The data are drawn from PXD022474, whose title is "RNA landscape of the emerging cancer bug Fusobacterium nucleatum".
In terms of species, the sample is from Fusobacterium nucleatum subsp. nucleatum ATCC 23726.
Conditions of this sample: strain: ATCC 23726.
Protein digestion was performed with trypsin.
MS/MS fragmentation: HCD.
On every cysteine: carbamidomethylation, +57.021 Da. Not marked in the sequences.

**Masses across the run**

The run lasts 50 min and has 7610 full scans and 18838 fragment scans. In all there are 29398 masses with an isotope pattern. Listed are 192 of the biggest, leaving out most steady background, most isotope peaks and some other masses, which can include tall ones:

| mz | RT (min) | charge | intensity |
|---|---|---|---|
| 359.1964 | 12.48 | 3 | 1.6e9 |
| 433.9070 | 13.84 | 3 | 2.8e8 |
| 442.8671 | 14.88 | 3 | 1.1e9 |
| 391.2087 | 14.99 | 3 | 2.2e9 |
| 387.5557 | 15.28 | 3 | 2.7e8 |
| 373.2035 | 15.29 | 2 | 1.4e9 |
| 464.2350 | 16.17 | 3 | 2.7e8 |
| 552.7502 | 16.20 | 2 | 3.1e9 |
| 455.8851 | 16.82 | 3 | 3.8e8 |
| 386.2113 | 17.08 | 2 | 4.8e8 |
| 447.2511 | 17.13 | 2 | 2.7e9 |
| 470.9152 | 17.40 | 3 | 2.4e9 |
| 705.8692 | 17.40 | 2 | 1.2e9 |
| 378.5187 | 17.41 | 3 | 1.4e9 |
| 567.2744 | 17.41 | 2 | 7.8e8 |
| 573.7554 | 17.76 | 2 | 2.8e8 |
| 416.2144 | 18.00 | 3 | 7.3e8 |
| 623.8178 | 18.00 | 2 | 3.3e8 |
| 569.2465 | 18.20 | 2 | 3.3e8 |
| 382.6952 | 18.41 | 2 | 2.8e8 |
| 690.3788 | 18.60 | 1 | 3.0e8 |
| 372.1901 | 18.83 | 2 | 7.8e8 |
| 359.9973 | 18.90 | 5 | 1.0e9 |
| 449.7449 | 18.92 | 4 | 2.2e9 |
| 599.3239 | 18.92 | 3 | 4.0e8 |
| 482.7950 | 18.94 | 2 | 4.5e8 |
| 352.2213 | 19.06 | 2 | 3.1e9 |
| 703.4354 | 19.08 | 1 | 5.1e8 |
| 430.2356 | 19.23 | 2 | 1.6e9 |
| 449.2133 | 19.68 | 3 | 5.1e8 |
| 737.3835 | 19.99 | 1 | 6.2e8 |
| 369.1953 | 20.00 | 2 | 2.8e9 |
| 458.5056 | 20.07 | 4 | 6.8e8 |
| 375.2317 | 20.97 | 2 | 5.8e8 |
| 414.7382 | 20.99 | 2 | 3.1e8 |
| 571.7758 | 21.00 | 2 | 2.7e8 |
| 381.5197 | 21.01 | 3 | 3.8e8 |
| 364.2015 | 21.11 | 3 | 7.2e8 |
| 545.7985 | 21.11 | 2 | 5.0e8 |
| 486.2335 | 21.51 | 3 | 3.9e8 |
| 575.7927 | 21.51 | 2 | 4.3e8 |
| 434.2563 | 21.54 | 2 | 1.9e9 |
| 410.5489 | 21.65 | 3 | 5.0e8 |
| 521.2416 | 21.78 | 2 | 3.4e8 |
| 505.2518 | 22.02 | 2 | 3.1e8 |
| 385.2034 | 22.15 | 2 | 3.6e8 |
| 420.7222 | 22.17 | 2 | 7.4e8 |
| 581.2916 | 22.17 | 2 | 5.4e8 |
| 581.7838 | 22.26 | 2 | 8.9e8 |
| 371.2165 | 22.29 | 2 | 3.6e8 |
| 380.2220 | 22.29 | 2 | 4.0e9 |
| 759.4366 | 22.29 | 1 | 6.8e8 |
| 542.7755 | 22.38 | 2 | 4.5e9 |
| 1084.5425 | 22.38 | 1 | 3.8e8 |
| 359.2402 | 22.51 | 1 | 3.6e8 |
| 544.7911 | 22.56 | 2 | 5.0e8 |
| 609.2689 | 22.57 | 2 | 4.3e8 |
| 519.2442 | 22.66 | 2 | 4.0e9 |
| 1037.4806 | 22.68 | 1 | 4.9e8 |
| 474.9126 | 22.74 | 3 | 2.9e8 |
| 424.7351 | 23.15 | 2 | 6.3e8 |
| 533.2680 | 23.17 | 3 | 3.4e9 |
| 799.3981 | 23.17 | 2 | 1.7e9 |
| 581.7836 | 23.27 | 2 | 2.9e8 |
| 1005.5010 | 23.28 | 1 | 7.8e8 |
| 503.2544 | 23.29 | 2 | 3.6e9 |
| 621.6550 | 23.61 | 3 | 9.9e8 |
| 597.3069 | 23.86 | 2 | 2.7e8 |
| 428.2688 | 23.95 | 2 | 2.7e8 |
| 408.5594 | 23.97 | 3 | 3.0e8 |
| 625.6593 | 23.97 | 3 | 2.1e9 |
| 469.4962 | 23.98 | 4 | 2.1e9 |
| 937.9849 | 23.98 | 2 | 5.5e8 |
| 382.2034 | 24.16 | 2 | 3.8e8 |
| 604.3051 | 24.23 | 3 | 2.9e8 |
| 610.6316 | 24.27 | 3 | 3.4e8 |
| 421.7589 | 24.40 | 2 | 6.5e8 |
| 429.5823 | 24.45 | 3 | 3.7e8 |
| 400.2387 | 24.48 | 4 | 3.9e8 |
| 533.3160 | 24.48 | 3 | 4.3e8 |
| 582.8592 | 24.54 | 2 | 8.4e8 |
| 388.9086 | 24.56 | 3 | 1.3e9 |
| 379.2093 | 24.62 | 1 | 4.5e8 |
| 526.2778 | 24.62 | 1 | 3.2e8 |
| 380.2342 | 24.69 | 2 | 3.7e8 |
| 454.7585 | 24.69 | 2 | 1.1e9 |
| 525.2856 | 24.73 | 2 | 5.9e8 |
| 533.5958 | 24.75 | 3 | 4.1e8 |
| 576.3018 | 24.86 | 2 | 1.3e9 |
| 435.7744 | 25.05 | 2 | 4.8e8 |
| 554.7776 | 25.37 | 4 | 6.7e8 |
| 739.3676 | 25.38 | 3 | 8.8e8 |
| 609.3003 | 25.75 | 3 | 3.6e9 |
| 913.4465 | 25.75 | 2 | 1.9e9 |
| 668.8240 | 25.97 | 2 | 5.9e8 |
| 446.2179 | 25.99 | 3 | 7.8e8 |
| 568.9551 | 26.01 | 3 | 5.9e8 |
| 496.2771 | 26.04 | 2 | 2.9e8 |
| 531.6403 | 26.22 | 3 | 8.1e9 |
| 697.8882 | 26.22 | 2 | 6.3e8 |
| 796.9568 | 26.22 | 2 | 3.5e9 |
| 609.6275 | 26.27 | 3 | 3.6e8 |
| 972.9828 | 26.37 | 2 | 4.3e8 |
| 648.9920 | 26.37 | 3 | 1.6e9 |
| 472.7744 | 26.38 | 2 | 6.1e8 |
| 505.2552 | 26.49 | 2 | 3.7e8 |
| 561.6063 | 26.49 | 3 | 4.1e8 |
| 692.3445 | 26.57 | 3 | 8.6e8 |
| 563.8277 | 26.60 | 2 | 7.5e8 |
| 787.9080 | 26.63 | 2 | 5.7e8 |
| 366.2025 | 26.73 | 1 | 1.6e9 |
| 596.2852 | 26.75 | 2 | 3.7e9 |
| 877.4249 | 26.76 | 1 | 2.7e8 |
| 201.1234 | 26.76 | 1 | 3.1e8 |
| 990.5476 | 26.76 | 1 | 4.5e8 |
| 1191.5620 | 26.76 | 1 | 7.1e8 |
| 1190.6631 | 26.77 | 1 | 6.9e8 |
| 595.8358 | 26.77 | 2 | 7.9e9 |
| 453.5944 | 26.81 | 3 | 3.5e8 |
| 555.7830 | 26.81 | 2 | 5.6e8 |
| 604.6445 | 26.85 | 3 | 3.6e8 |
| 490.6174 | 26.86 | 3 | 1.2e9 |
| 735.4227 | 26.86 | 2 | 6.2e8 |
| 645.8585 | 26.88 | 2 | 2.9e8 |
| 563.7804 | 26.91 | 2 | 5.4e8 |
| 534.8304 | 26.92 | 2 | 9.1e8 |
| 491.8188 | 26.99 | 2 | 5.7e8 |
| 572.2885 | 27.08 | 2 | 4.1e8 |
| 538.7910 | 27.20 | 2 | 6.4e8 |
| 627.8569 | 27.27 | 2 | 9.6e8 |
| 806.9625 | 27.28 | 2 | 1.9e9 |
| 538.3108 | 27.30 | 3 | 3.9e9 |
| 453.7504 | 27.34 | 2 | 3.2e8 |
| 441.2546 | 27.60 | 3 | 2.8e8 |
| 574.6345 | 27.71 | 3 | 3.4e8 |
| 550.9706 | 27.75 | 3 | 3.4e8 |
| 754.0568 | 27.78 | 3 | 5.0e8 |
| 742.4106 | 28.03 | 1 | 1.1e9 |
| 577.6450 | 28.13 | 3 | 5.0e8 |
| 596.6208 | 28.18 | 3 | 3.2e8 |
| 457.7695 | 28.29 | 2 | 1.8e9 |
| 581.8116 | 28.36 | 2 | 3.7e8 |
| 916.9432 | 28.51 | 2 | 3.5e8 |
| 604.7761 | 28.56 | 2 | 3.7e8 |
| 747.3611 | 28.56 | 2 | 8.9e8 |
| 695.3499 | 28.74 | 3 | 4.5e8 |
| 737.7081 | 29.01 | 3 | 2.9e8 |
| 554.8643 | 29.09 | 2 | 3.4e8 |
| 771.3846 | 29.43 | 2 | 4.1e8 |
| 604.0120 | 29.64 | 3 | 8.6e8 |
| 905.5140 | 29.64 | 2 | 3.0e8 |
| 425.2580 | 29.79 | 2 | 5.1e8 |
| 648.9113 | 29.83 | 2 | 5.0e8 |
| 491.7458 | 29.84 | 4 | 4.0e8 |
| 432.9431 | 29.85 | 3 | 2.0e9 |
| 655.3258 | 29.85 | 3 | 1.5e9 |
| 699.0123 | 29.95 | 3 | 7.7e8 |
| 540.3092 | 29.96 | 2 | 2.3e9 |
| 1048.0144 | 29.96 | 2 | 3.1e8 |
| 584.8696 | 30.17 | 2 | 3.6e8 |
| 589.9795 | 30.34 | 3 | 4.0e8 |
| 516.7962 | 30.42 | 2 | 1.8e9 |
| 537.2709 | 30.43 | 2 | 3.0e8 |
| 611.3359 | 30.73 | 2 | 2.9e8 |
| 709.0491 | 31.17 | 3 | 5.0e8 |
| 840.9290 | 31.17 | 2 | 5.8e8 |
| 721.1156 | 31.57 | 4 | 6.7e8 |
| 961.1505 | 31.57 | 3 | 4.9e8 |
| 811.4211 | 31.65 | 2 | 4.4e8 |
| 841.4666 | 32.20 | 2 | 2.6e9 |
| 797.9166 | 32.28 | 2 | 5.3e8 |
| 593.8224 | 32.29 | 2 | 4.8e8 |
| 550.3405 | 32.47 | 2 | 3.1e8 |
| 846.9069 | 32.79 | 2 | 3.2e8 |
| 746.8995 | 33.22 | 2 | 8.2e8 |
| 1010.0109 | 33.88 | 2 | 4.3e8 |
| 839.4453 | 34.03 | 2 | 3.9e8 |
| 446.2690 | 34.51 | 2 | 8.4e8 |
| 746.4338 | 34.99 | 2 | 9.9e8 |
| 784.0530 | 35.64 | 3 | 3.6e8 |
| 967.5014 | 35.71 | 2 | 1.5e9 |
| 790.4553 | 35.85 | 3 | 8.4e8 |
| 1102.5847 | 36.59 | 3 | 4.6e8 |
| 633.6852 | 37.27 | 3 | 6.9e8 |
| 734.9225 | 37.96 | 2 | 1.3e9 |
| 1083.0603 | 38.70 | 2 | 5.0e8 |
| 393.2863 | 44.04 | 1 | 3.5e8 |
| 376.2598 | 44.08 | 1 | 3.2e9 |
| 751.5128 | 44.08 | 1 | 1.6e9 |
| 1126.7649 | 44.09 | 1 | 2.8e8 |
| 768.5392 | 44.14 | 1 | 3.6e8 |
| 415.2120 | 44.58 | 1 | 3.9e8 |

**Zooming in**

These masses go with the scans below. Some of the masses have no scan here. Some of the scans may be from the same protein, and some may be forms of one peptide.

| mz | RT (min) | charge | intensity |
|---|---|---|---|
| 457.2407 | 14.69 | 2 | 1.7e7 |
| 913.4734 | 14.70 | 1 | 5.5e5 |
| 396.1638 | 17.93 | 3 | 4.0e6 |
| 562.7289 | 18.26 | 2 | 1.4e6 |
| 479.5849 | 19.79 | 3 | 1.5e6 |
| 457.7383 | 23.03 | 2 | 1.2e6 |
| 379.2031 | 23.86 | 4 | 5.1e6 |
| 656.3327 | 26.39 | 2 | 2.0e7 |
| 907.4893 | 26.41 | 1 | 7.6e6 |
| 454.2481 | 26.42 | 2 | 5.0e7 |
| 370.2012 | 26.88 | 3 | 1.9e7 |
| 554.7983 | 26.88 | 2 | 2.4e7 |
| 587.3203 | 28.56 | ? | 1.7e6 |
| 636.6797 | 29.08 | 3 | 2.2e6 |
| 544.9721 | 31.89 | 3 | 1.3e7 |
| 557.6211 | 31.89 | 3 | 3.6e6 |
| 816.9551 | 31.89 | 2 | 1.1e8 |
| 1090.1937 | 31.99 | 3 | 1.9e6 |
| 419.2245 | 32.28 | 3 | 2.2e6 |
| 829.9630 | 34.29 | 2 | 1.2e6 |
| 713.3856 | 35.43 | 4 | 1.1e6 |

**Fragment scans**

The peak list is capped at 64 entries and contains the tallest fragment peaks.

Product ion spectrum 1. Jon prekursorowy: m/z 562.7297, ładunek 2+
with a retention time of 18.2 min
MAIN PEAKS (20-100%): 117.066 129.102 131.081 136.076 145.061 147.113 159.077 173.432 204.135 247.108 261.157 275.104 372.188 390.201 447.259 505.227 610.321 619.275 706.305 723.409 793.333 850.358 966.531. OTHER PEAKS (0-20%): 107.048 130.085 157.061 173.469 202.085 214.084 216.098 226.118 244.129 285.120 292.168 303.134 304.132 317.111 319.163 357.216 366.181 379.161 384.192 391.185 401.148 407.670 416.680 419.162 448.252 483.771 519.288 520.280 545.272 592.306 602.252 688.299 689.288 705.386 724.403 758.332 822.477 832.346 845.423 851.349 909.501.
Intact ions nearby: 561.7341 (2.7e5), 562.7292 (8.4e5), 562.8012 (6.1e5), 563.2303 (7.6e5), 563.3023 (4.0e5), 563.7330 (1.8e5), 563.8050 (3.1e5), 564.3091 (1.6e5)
Hits:
  [Gln->pyro-Glu]-QYGSSNDEGGK (0.99)
Source protein: Lipoprotein (FN1899, Q8RHU4)
Marked peaks:
mz,ion
117.066,int GS-28
129.102,y1-18
130.085,y1-17
136.076,immonium Y
145.061,int GS
147.113,y1
202.085,int SN
204.135,y2
244.129,y3-17
247.108,a2
261.157,y3
275.104,b2
304.132,a3
317.111,int SND
372.188,y4-18
390.201,y4
401.148,b4-18
416.680,y9-18^2
419.162,b4
505.227,y5
602.252,y6-17
619.275,y6
688.299,y7-18
706.305,y7
793.333,y8
832.346,y9-18
850.358,y9

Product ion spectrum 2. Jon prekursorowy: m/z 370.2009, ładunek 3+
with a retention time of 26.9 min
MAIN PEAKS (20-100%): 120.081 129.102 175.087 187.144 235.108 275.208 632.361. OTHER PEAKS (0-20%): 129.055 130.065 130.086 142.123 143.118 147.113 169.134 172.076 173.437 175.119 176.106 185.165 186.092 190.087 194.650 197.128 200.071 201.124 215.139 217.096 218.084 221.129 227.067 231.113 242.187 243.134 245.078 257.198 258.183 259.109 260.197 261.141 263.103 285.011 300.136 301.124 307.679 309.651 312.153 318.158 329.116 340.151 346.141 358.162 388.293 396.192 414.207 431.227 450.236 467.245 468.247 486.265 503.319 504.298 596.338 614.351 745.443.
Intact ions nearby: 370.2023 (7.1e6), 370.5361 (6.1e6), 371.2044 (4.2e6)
Hits:
  DFTIEDLKK (0.99)
Source protein: Serine/threonine protein kinase (HMPREF0397_2114, D5RFX9)
Marked peaks:
mz,ion
120.081,immonium F
129.102,y1-18
130.086,y1-17
147.113,y1
187.144,int TI-28
194.650,y3^2
197.128,int TI-18
215.139,int TI
227.067,int ED-18
235.108,a2
242.187,int LK
243.134,int IE
245.078,int ED
257.198,y2-18
258.183,y2-17
263.103,b2
275.208,y2
307.679,y5-18^2
340.151,int IED-18
346.141,b3-18
358.162,int IED
388.293,y3
503.319,y4
614.351,y5-18
632.361,y5
745.443,y6

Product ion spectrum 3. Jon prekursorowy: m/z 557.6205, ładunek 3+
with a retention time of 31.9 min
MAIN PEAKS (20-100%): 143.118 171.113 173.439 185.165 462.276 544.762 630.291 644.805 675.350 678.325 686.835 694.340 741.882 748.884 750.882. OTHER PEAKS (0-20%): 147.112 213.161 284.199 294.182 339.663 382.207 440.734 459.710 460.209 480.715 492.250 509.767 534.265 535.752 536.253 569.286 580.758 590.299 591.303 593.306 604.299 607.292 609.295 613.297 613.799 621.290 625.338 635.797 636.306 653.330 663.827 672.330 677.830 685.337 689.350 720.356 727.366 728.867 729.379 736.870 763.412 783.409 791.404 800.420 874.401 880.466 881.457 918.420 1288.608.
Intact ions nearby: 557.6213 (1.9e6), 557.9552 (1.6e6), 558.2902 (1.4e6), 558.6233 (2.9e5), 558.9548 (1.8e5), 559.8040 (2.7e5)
Hits: no peptide assigned

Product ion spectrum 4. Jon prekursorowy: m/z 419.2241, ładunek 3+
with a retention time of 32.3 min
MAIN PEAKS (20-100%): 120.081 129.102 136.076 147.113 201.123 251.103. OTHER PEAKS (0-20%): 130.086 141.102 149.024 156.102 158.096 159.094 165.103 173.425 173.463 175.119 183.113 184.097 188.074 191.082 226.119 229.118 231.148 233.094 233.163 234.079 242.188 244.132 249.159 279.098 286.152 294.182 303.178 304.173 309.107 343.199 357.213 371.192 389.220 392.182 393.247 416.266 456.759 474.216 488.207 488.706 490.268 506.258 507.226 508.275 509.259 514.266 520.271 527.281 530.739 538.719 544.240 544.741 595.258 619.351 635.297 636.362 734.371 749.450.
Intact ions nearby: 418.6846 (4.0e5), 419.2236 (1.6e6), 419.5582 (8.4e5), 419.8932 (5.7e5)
Hits:
  DIDYLKDVFK (0.99)
Source protein: Serine/threonine protein kinase (HMPREF0397_2114, D5RFX9)
Marked peaks:
mz,ion
120.081,immonium F
129.102,y1-18
130.086,y1-17
136.076,immonium Y
147.113,y1
201.123,a2
229.118,b2
242.188,int LK
251.103,int DY-28
279.098,int DY
294.182,y2
357.213,int LKD
392.182,int IDY
393.247,y3
456.759,y7^2
490.268,y4-18
508.275,y4
520.271,int DYLK
619.351,y5-17
636.362,y5
749.450,y6

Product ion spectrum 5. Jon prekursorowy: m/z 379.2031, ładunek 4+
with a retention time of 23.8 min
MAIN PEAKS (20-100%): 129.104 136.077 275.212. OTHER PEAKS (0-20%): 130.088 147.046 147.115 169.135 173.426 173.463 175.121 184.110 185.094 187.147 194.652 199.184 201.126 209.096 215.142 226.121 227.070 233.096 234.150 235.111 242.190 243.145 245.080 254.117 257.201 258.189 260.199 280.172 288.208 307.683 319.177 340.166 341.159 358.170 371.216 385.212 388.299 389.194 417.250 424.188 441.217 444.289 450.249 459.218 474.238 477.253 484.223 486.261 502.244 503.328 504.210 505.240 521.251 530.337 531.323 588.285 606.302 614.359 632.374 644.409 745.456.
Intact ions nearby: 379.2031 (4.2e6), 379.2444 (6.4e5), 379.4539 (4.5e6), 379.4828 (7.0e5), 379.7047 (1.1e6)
Relative to scan 2, this peptide measures about 405.20 Da heavier. Shared peaks include that scan's y1, y2, y3, y3^2, y4, y5 and y6.
Hits:
  YNKDFTIEDLKK (0.99)
Source protein: Serine/threonine protein kinase (HMPREF0397_2114, D5RFX9)
Marked peaks:
mz,ion
129.104,y1-18
130.088,y1-17
136.077,immonium Y
147.115,y1
194.652,y3^2
257.201,y2-18
258.189,y2-17
275.212,y2
307.683,y5-18^2
388.299,y3
459.218,int TIED
486.261,int EDLK
503.328,y4
504.210,b4-17
614.359,y5-18
632.374,y5
745.456,y6

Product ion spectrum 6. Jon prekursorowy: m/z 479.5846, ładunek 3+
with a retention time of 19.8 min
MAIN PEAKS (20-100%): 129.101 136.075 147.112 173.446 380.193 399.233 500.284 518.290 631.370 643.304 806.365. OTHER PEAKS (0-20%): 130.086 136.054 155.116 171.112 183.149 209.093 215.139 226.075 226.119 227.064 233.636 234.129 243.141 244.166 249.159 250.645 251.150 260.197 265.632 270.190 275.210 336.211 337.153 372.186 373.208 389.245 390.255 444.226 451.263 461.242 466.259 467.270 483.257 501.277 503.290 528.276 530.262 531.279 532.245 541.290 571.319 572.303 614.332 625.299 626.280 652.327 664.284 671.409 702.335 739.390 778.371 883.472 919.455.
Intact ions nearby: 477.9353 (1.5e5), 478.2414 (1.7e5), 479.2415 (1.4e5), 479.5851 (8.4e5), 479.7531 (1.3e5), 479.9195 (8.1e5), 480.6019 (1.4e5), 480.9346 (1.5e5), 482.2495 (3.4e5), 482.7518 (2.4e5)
Hits:
  RIEEDYLENKK (0.99)
Source protein: Polysaccharide deacetylase (HMPREF0397_2065, D5RFT0)
Marked peaks:
mz,ion
129.101,y1-18
130.086,y1-17
136.075,immonium Y
147.112,y1
250.645,y4-18^2
270.190,b2
275.210,y2
372.186,int ENK
389.245,y3
399.233,b3
500.284,y4-18
518.290,y4
528.276,b4
625.299,b5-18
626.280,b5-17
631.370,y5
643.304,b5
778.371,a6
806.365,b6
919.455,b7

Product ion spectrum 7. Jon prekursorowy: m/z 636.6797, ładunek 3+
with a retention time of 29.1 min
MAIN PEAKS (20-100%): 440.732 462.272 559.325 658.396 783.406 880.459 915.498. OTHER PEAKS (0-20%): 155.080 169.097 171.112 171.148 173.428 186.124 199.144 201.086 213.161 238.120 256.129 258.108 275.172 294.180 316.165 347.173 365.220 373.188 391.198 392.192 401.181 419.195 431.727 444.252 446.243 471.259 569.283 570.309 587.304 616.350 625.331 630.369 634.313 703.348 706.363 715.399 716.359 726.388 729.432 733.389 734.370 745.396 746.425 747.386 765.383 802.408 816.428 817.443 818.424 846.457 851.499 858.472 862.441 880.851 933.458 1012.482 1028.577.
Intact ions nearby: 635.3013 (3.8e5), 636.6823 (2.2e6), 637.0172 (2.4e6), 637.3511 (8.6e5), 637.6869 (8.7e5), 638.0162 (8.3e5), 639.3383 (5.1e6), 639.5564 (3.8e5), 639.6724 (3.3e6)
Hits:
  M[Oxidation]KAVIVAEGIPGTYPAFK (0.95)
  M[Oxidation]KAIVVAEGIPGTYPAFK (0.05)
Source protein: Lipoprotein (FN1899, Q8RHU4)
Marked peaks, taking the likeliest candidate:
mz,ion
155.080,int PG
169.097,int PA
171.112,int AV
201.086,int AE
213.161,int VI
238.120,int PGT-18
256.129,int PGT
258.108,int AEG
294.180,y2
316.165,int PAF
347.173,b3
365.220,y3
419.195,int PGTY
431.727,y8-18^2
440.732,y8^2
446.243,b4
462.272,y4
559.325,b5
625.331,y5
658.396,b6
726.388,y6
729.432,b7
765.383,y7-18
783.406,y7
851.499,b9-64
858.472,b8
862.441,y8-18
880.459,y8
915.498,b9
1028.577,b10

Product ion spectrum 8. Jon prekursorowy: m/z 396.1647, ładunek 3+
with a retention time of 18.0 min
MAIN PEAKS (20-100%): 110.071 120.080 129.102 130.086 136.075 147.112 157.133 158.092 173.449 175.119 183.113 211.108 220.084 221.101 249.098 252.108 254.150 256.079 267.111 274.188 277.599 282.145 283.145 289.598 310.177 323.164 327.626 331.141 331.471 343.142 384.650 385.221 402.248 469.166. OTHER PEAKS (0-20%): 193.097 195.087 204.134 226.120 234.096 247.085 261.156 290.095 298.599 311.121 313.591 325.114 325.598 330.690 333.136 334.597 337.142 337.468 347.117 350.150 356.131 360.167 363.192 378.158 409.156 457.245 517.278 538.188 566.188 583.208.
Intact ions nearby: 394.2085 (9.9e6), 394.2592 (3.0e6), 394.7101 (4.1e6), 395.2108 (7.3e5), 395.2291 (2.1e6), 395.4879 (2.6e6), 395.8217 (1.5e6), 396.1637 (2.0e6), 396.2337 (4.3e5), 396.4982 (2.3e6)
Hits:
  GGHCGNM[Oxidation]FYK (0.99)
Source protein: Serine/threonine protein kinase (HMPREF0397_2114, D5RFX9)
Marked peaks:
mz,ion
110.071,immonium H
120.080,immonium F
129.102,y1-18
130.086,y1-17
136.075,immonium Y
147.112,y1
234.096,b3-18
252.108,b3
310.177,y2
409.156,int NM[Oxidation]F
457.245,y3
469.166,b5
566.188,b6-17
583.208,b6

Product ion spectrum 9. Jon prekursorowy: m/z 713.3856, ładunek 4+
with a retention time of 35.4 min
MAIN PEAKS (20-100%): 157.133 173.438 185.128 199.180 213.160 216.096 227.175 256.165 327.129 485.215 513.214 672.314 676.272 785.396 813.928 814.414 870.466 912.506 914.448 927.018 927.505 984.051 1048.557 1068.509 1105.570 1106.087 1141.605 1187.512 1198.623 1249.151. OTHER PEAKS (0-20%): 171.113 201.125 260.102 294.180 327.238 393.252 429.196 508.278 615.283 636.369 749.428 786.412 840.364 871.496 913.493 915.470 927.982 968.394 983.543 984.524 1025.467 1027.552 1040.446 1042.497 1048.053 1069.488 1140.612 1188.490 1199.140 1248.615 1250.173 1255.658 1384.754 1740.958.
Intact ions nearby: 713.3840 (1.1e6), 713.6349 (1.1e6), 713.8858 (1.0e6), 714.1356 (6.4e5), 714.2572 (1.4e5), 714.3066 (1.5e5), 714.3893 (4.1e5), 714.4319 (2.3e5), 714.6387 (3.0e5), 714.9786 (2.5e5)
Against scan 4, the neutral mass is about 1594.86 Da heavier. Shared peaks include that scan's y2, y3, y4 and y5.
Hits:
  IAAVTNADELILNEKDIDYLKDVFK (0.99)
Source protein: Serine/threonine protein kinase (HMPREF0397_2114, D5RFX9)
Marked peaks:
mz,ion
157.133,a2
185.128,b2
256.165,b3
294.180,y2
393.252,y3
429.196,int ADEL
508.278,y4
636.369,y5
813.928,y13^2
870.466,y14^2
912.506,y7
927.018,y15^2
983.543,y16^2
984.051,y16^2 M+1
1027.552,y8
1048.053,y17^2
1048.557,y17^2 M+1
1105.570,y18^2
1140.612,y9
1255.658,y10

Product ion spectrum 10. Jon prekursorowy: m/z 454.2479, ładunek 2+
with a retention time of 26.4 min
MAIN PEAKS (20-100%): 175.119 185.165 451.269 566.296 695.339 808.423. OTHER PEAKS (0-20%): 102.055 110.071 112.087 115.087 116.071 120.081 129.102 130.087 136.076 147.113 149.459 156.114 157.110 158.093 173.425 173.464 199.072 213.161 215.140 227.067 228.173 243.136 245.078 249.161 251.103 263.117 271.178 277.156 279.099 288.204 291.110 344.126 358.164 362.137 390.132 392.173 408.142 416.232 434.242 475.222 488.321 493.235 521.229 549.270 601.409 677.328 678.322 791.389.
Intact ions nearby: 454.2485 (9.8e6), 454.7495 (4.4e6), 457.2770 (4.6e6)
Hits:
  VIEDYLR (0.99)
Source protein: Serine/threonine protein kinase (HMPREF0397_2114, D5RFX9)
Marked peaks:
mz,ion
102.055,immonium E
112.087,immonium R-17
136.076,immonium Y
157.110,y1-18
158.093,y1-17
175.119,y1
185.165,a2
213.161,b2
215.140,int IE-28
227.067,int ED-18
243.136,int IE
245.078,int ED
249.161,int YL-28
251.103,int DY-28
271.178,y2-17
277.156,int YL
279.099,int DY
288.204,y2
358.164,int IED
390.132,int EDY-18
408.142,int EDY
434.242,y3-17
451.269,y3
521.229,int IEDY
549.270,y4-17
566.296,y4
677.328,y5-18
695.339,y5
808.423,y6

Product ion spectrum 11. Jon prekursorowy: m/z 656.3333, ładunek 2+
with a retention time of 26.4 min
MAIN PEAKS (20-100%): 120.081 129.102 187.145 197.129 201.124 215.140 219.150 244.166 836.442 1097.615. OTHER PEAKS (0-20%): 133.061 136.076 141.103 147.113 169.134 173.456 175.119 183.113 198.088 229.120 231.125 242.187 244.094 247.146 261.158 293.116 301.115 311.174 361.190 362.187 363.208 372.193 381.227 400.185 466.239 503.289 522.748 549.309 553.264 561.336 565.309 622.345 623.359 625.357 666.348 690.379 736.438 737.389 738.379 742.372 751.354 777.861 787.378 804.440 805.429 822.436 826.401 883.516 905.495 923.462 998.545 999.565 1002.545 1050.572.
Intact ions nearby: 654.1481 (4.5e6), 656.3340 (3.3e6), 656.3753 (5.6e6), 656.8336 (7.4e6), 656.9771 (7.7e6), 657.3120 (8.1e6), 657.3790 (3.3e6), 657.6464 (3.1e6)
Hits:
  FVNEGVLKYEN (0.99)
Source protein: Serine/threonine protein kinase (HMPREF0397_2114, D5RFX9)
Marked peaks:
mz,ion
120.081,immonium F
133.061,y1
136.076,immonium Y
219.150,a2
244.094,y2-18
247.146,b2
301.115,int NEG
361.190,b3
400.185,int VNEG
553.264,y4
666.348,y5
742.372,b7-17
804.440,y7-18
822.436,y7
1050.572,b9
Likely interfering peptide: TIVDFLNKHPK, charge 2, m/z 656.38; its peaks: y1 147.113, b2 215.140, y2 244.166, y3 381.227, y7 883.516, y8 998.545, y9 1097.615

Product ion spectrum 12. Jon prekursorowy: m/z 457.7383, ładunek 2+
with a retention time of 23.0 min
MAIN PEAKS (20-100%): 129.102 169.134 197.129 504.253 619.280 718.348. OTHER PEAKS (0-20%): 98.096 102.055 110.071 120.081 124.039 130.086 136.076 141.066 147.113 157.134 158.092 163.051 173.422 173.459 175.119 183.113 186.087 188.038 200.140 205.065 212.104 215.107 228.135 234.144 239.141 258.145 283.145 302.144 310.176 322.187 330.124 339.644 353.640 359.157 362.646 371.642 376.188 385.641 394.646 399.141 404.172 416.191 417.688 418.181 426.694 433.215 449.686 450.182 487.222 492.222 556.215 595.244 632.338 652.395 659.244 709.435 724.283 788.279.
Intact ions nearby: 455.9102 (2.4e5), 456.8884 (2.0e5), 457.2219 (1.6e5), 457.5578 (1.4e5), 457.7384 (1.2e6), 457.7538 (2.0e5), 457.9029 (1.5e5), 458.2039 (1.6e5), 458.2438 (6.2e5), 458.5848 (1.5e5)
Hits:
  [Delta:H(2)C(2)]-AVVDAGGSGR (0.85)
  something unlisted (0.15)
Source protein: a variant or close relative of Lipoprotein (FN1899, Q8RHU4)
Marked peaks:
mz,ion
158.092,y1-17
169.134,a2
175.119,y1
186.087,int AGG
197.129,b2
302.144,y3-17
416.191,y5-17
433.215,y5
487.222,y6-17
504.253,y6
619.280,y7
718.348,y8

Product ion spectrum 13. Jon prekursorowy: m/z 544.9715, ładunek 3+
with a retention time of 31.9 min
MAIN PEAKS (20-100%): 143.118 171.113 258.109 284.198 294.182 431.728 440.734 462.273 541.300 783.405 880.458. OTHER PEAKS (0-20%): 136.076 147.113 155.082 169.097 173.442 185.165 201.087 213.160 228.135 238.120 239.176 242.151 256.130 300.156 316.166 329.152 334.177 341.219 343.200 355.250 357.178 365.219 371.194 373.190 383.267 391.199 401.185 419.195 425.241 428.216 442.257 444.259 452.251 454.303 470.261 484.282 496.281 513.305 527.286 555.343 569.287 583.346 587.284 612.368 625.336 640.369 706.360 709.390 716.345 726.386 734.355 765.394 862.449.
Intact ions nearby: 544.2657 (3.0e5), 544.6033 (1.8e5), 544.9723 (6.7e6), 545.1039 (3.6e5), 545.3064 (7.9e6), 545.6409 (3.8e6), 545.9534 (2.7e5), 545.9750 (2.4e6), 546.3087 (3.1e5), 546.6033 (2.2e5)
Compared with scan 7, the neutral mass is about 275.12 Da lighter. Shared peaks include scan 7's y2, y3, y4, y5, y6, y7, y8 and y8^2. Moved by the same mass: scan 7's b4 to 171.113 (b2 here), b5 to 284.198 (b3 here), b6 to 383.267 (b4 here), b7 to 454.303 (b5 here), b8 to 583.346 (b6 here).
Hits:
  AVIVAEGIPGTYPAFK (0.95)
Source protein: Lipoprotein (FN1899, Q8RHU4)
Marked peaks:
mz,ion
136.076,immonium Y
143.118,a2
147.113,y1
155.082,int PG
169.097,int PA
171.113,b2
185.165,int VI-28
201.087,int AE
213.160,int VI
238.120,int PGT-18
256.130,int PGT
258.109,int AEG
284.198,b3
294.182,y2
300.156,int VAE
316.166,int PAF
357.178,int VAEG
365.219,y3
371.194,int AEGI
383.267,b4
419.195,int PGTY
431.728,y8-18^2
440.734,y8^2
444.259,y4-18
454.303,b5
462.273,y4
583.346,b6
587.284,int PGTYPA
625.336,y5
640.369,b7
726.386,y6
765.394,y7-18
783.405,y7
862.449,y8-18
880.458,y8

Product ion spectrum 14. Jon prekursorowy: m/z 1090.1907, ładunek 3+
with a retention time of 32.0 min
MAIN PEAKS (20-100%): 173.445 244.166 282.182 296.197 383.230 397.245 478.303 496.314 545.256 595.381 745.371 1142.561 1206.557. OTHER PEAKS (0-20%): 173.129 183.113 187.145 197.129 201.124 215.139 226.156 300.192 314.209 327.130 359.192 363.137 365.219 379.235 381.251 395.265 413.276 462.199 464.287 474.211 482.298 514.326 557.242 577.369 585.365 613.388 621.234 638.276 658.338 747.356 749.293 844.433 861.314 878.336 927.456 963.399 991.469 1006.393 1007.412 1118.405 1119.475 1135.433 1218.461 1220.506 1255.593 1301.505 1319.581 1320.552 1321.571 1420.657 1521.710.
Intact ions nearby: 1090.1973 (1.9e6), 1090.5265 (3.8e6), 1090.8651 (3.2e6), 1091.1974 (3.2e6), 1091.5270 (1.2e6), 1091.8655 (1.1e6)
Hits:
  ITVVTVPDNFM[Oxidation]QEQETTISQM[Oxidation]VSLADDPK (0.99)
Source protein: Lipoprotein (FN1899, Q8RHU4)
Marked peaks:
mz,ion
173.129,int TV-28
183.113,int TV-18
187.145,a2
197.129,b2-18
201.124,int TV
215.139,b2
226.156,y2-18
244.166,y2
282.182,int TVV-18
296.197,b3-18
300.192,int TVV
314.209,b3
327.130,int PDN
359.192,y3
395.265,b4-18
397.245,int VTVP
413.276,b4
462.199,int SQM[Oxidation]V
474.211,y4
496.314,b5-18
514.326,b5
545.256,y5
595.381,b6-18
613.388,b6
621.234,int PDNFM[Oxidation]
658.338,y6
745.371,y7
749.293,int PDNFM[Oxidation]Q
844.433,y8
991.469,y9
1142.561,y11-64
1206.557,y11
1319.581,y23-18^2

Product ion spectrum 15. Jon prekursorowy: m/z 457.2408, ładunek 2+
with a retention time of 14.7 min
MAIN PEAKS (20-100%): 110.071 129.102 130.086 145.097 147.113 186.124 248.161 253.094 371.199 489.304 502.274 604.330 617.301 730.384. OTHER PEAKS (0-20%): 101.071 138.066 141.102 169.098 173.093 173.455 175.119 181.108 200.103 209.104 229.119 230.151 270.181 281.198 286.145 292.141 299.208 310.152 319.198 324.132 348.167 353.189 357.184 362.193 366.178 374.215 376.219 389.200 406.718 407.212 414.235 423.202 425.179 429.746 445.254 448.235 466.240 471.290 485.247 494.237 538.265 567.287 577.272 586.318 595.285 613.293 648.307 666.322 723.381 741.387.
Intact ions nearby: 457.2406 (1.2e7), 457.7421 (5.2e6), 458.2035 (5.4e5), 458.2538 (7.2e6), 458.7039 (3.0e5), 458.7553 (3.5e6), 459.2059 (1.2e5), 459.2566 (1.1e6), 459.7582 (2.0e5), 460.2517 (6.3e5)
Hits:
  TAHDLGATK (0.99)
Source protein: Lipoprotein (FN1899, Q8RHU4)
Marked peaks:
mz,ion
110.071,immonium H
129.102,y1-18
130.086,y1-17
145.097,a2
147.113,y1
173.093,b2
181.108,int AH-28
209.104,int AH
229.119,int DL
230.151,y2-18
248.161,y2
253.094,int HD
292.141,b3-18
310.152,b3
319.198,y3
324.132,int AHD
362.193,y7-18^2
366.178,int HDL
371.199,y7^2
376.219,y4
406.718,y8^2
423.202,int HDLG
425.179,b4
448.235,prec-18^2
471.290,y5-18
489.304,y5
538.265,b5
567.287,a6
577.272,b6-18
586.318,y6-18
595.285,b6
604.330,y6
648.307,b7-18
666.322,b7
723.381,y7-18
741.387,y7

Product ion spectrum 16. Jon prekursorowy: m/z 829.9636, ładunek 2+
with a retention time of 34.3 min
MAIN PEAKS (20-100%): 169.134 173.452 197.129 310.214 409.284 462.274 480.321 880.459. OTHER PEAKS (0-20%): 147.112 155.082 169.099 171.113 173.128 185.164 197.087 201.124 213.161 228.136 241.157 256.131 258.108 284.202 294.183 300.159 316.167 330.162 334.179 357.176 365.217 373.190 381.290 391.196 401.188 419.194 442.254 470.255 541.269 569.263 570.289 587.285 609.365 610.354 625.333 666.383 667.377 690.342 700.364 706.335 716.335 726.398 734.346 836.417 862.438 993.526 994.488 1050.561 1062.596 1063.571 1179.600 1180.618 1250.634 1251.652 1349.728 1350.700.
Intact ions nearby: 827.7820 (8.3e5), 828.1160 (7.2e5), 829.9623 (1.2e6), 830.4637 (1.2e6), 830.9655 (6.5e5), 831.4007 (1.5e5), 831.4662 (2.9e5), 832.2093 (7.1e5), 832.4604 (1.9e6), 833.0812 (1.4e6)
Against scan 13, the neutral mass is about 26.02 Da heavier. The peaks in common include that scan's y1, y2, y3, y4, y5 and y8. Moved by the same mass: scan 13's b2 to 197.129, b3 to 310.214, b4 to 409.284, b5 to 480.321, b6 to 609.365.
Hits:
  [Delta:H(2)C(2)]-AVIVAEGIPGTYPAFK (0.90)
Source protein: Lipoprotein (FN1899, Q8RHU4)
Marked peaks:
mz,ion
147.112,y1
155.082,int PG
169.099,int PA
169.134,a2
171.113,int VA
185.164,int VI-28
197.129,b2
213.161,int VI
256.131,int PGT
258.108,int AEG
294.183,y2
310.214,b3
316.167,int PAF
357.176,int VAEG
365.217,y3
409.284,b4
419.194,int PGTY
462.274,y4
480.321,b5
587.285,int PGTYPA
609.365,b6
625.333,y5
666.383,b7
862.438,y8-18
880.459,y8
993.526,y9
1050.561,y10
1179.600,y11
1250.634,y12
1349.728,y13

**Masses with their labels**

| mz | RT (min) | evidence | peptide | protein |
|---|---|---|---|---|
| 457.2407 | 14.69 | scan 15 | TAHDLGATK | Lipoprotein (Q8RHU4) |
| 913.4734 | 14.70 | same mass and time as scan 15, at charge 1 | TAHDLGATK | Lipoprotein (Q8RHU4) |
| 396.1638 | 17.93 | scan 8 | GGHCGNM[Oxidation]FYK | Serine/threonine protein kinase (D5RFX9) |
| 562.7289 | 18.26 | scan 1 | [Gln->pyro-Glu]-QYGSSNDEGGK | Lipoprotein (Q8RHU4) |
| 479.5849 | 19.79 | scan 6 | RIEEDYLENKK | Polysaccharide deacetylase (D5RFT0) |
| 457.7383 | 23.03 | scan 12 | [Delta:H(2)C(2)]-AVVDAGGSGR | a variant or close relative of Lipoprotein (Q8RHU4) |
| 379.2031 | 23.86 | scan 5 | YNKDFTIEDLKK | Serine/threonine protein kinase (D5RFX9) |
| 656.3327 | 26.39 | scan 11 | FVNEGVLKYEN | Serine/threonine protein kinase (D5RFX9) |
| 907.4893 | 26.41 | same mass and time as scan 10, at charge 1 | VIEDYLR | Serine/threonine protein kinase (D5RFX9) |
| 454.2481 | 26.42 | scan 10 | VIEDYLR | Serine/threonine protein kinase (D5RFX9) |
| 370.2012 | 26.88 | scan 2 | DFTIEDLKK | Serine/threonine protein kinase (D5RFX9) |
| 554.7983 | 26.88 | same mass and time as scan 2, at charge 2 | DFTIEDLKK | Serine/threonine protein kinase (D5RFX9) |
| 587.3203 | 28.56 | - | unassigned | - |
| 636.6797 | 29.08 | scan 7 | M[Oxidation]KAVIVAEGIPGTYPAFK | Lipoprotein (Q8RHU4) |
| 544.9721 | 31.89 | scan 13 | AVIVAEGIPGTYPAFK | Lipoprotein (Q8RHU4) |
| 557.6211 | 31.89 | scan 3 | unassigned | - |
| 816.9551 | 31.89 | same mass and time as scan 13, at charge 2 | AVIVAEGIPGTYPAFK | Lipoprotein (Q8RHU4) |
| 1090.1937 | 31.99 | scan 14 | ITVVTVPDNFM[Oxidation]QEQETTISQM[Oxidation]VSLADDPK | Lipoprotein (Q8RHU4) |
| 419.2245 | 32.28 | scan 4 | DIDYLKDVFK | Serine/threonine protein kinase (D5RFX9) |
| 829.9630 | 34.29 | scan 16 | [Delta:H(2)C(2)]-AVIVAEGIPGTYPAFK | Lipoprotein (Q8RHU4) |
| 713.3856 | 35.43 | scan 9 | IAAVTNADELILNEKDIDYLKDVFK | Serine/threonine protein kinase (D5RFX9) |

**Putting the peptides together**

- Scans 1, 7, 12, 13, 14, 15 and 16: 6 peptides of Lipoprotein (FN1899, Q8RHU4) or of its close relatives.
- Scans 2, 4, 5, 8, 9, 10 and 11: 7 peptides of Serine/threonine protein kinase (HMPREF0397_2114, D5RFX9). These scans cover residues 338-349, 355-361, 366-390, 399-408 and 417-427 of its 427 residues.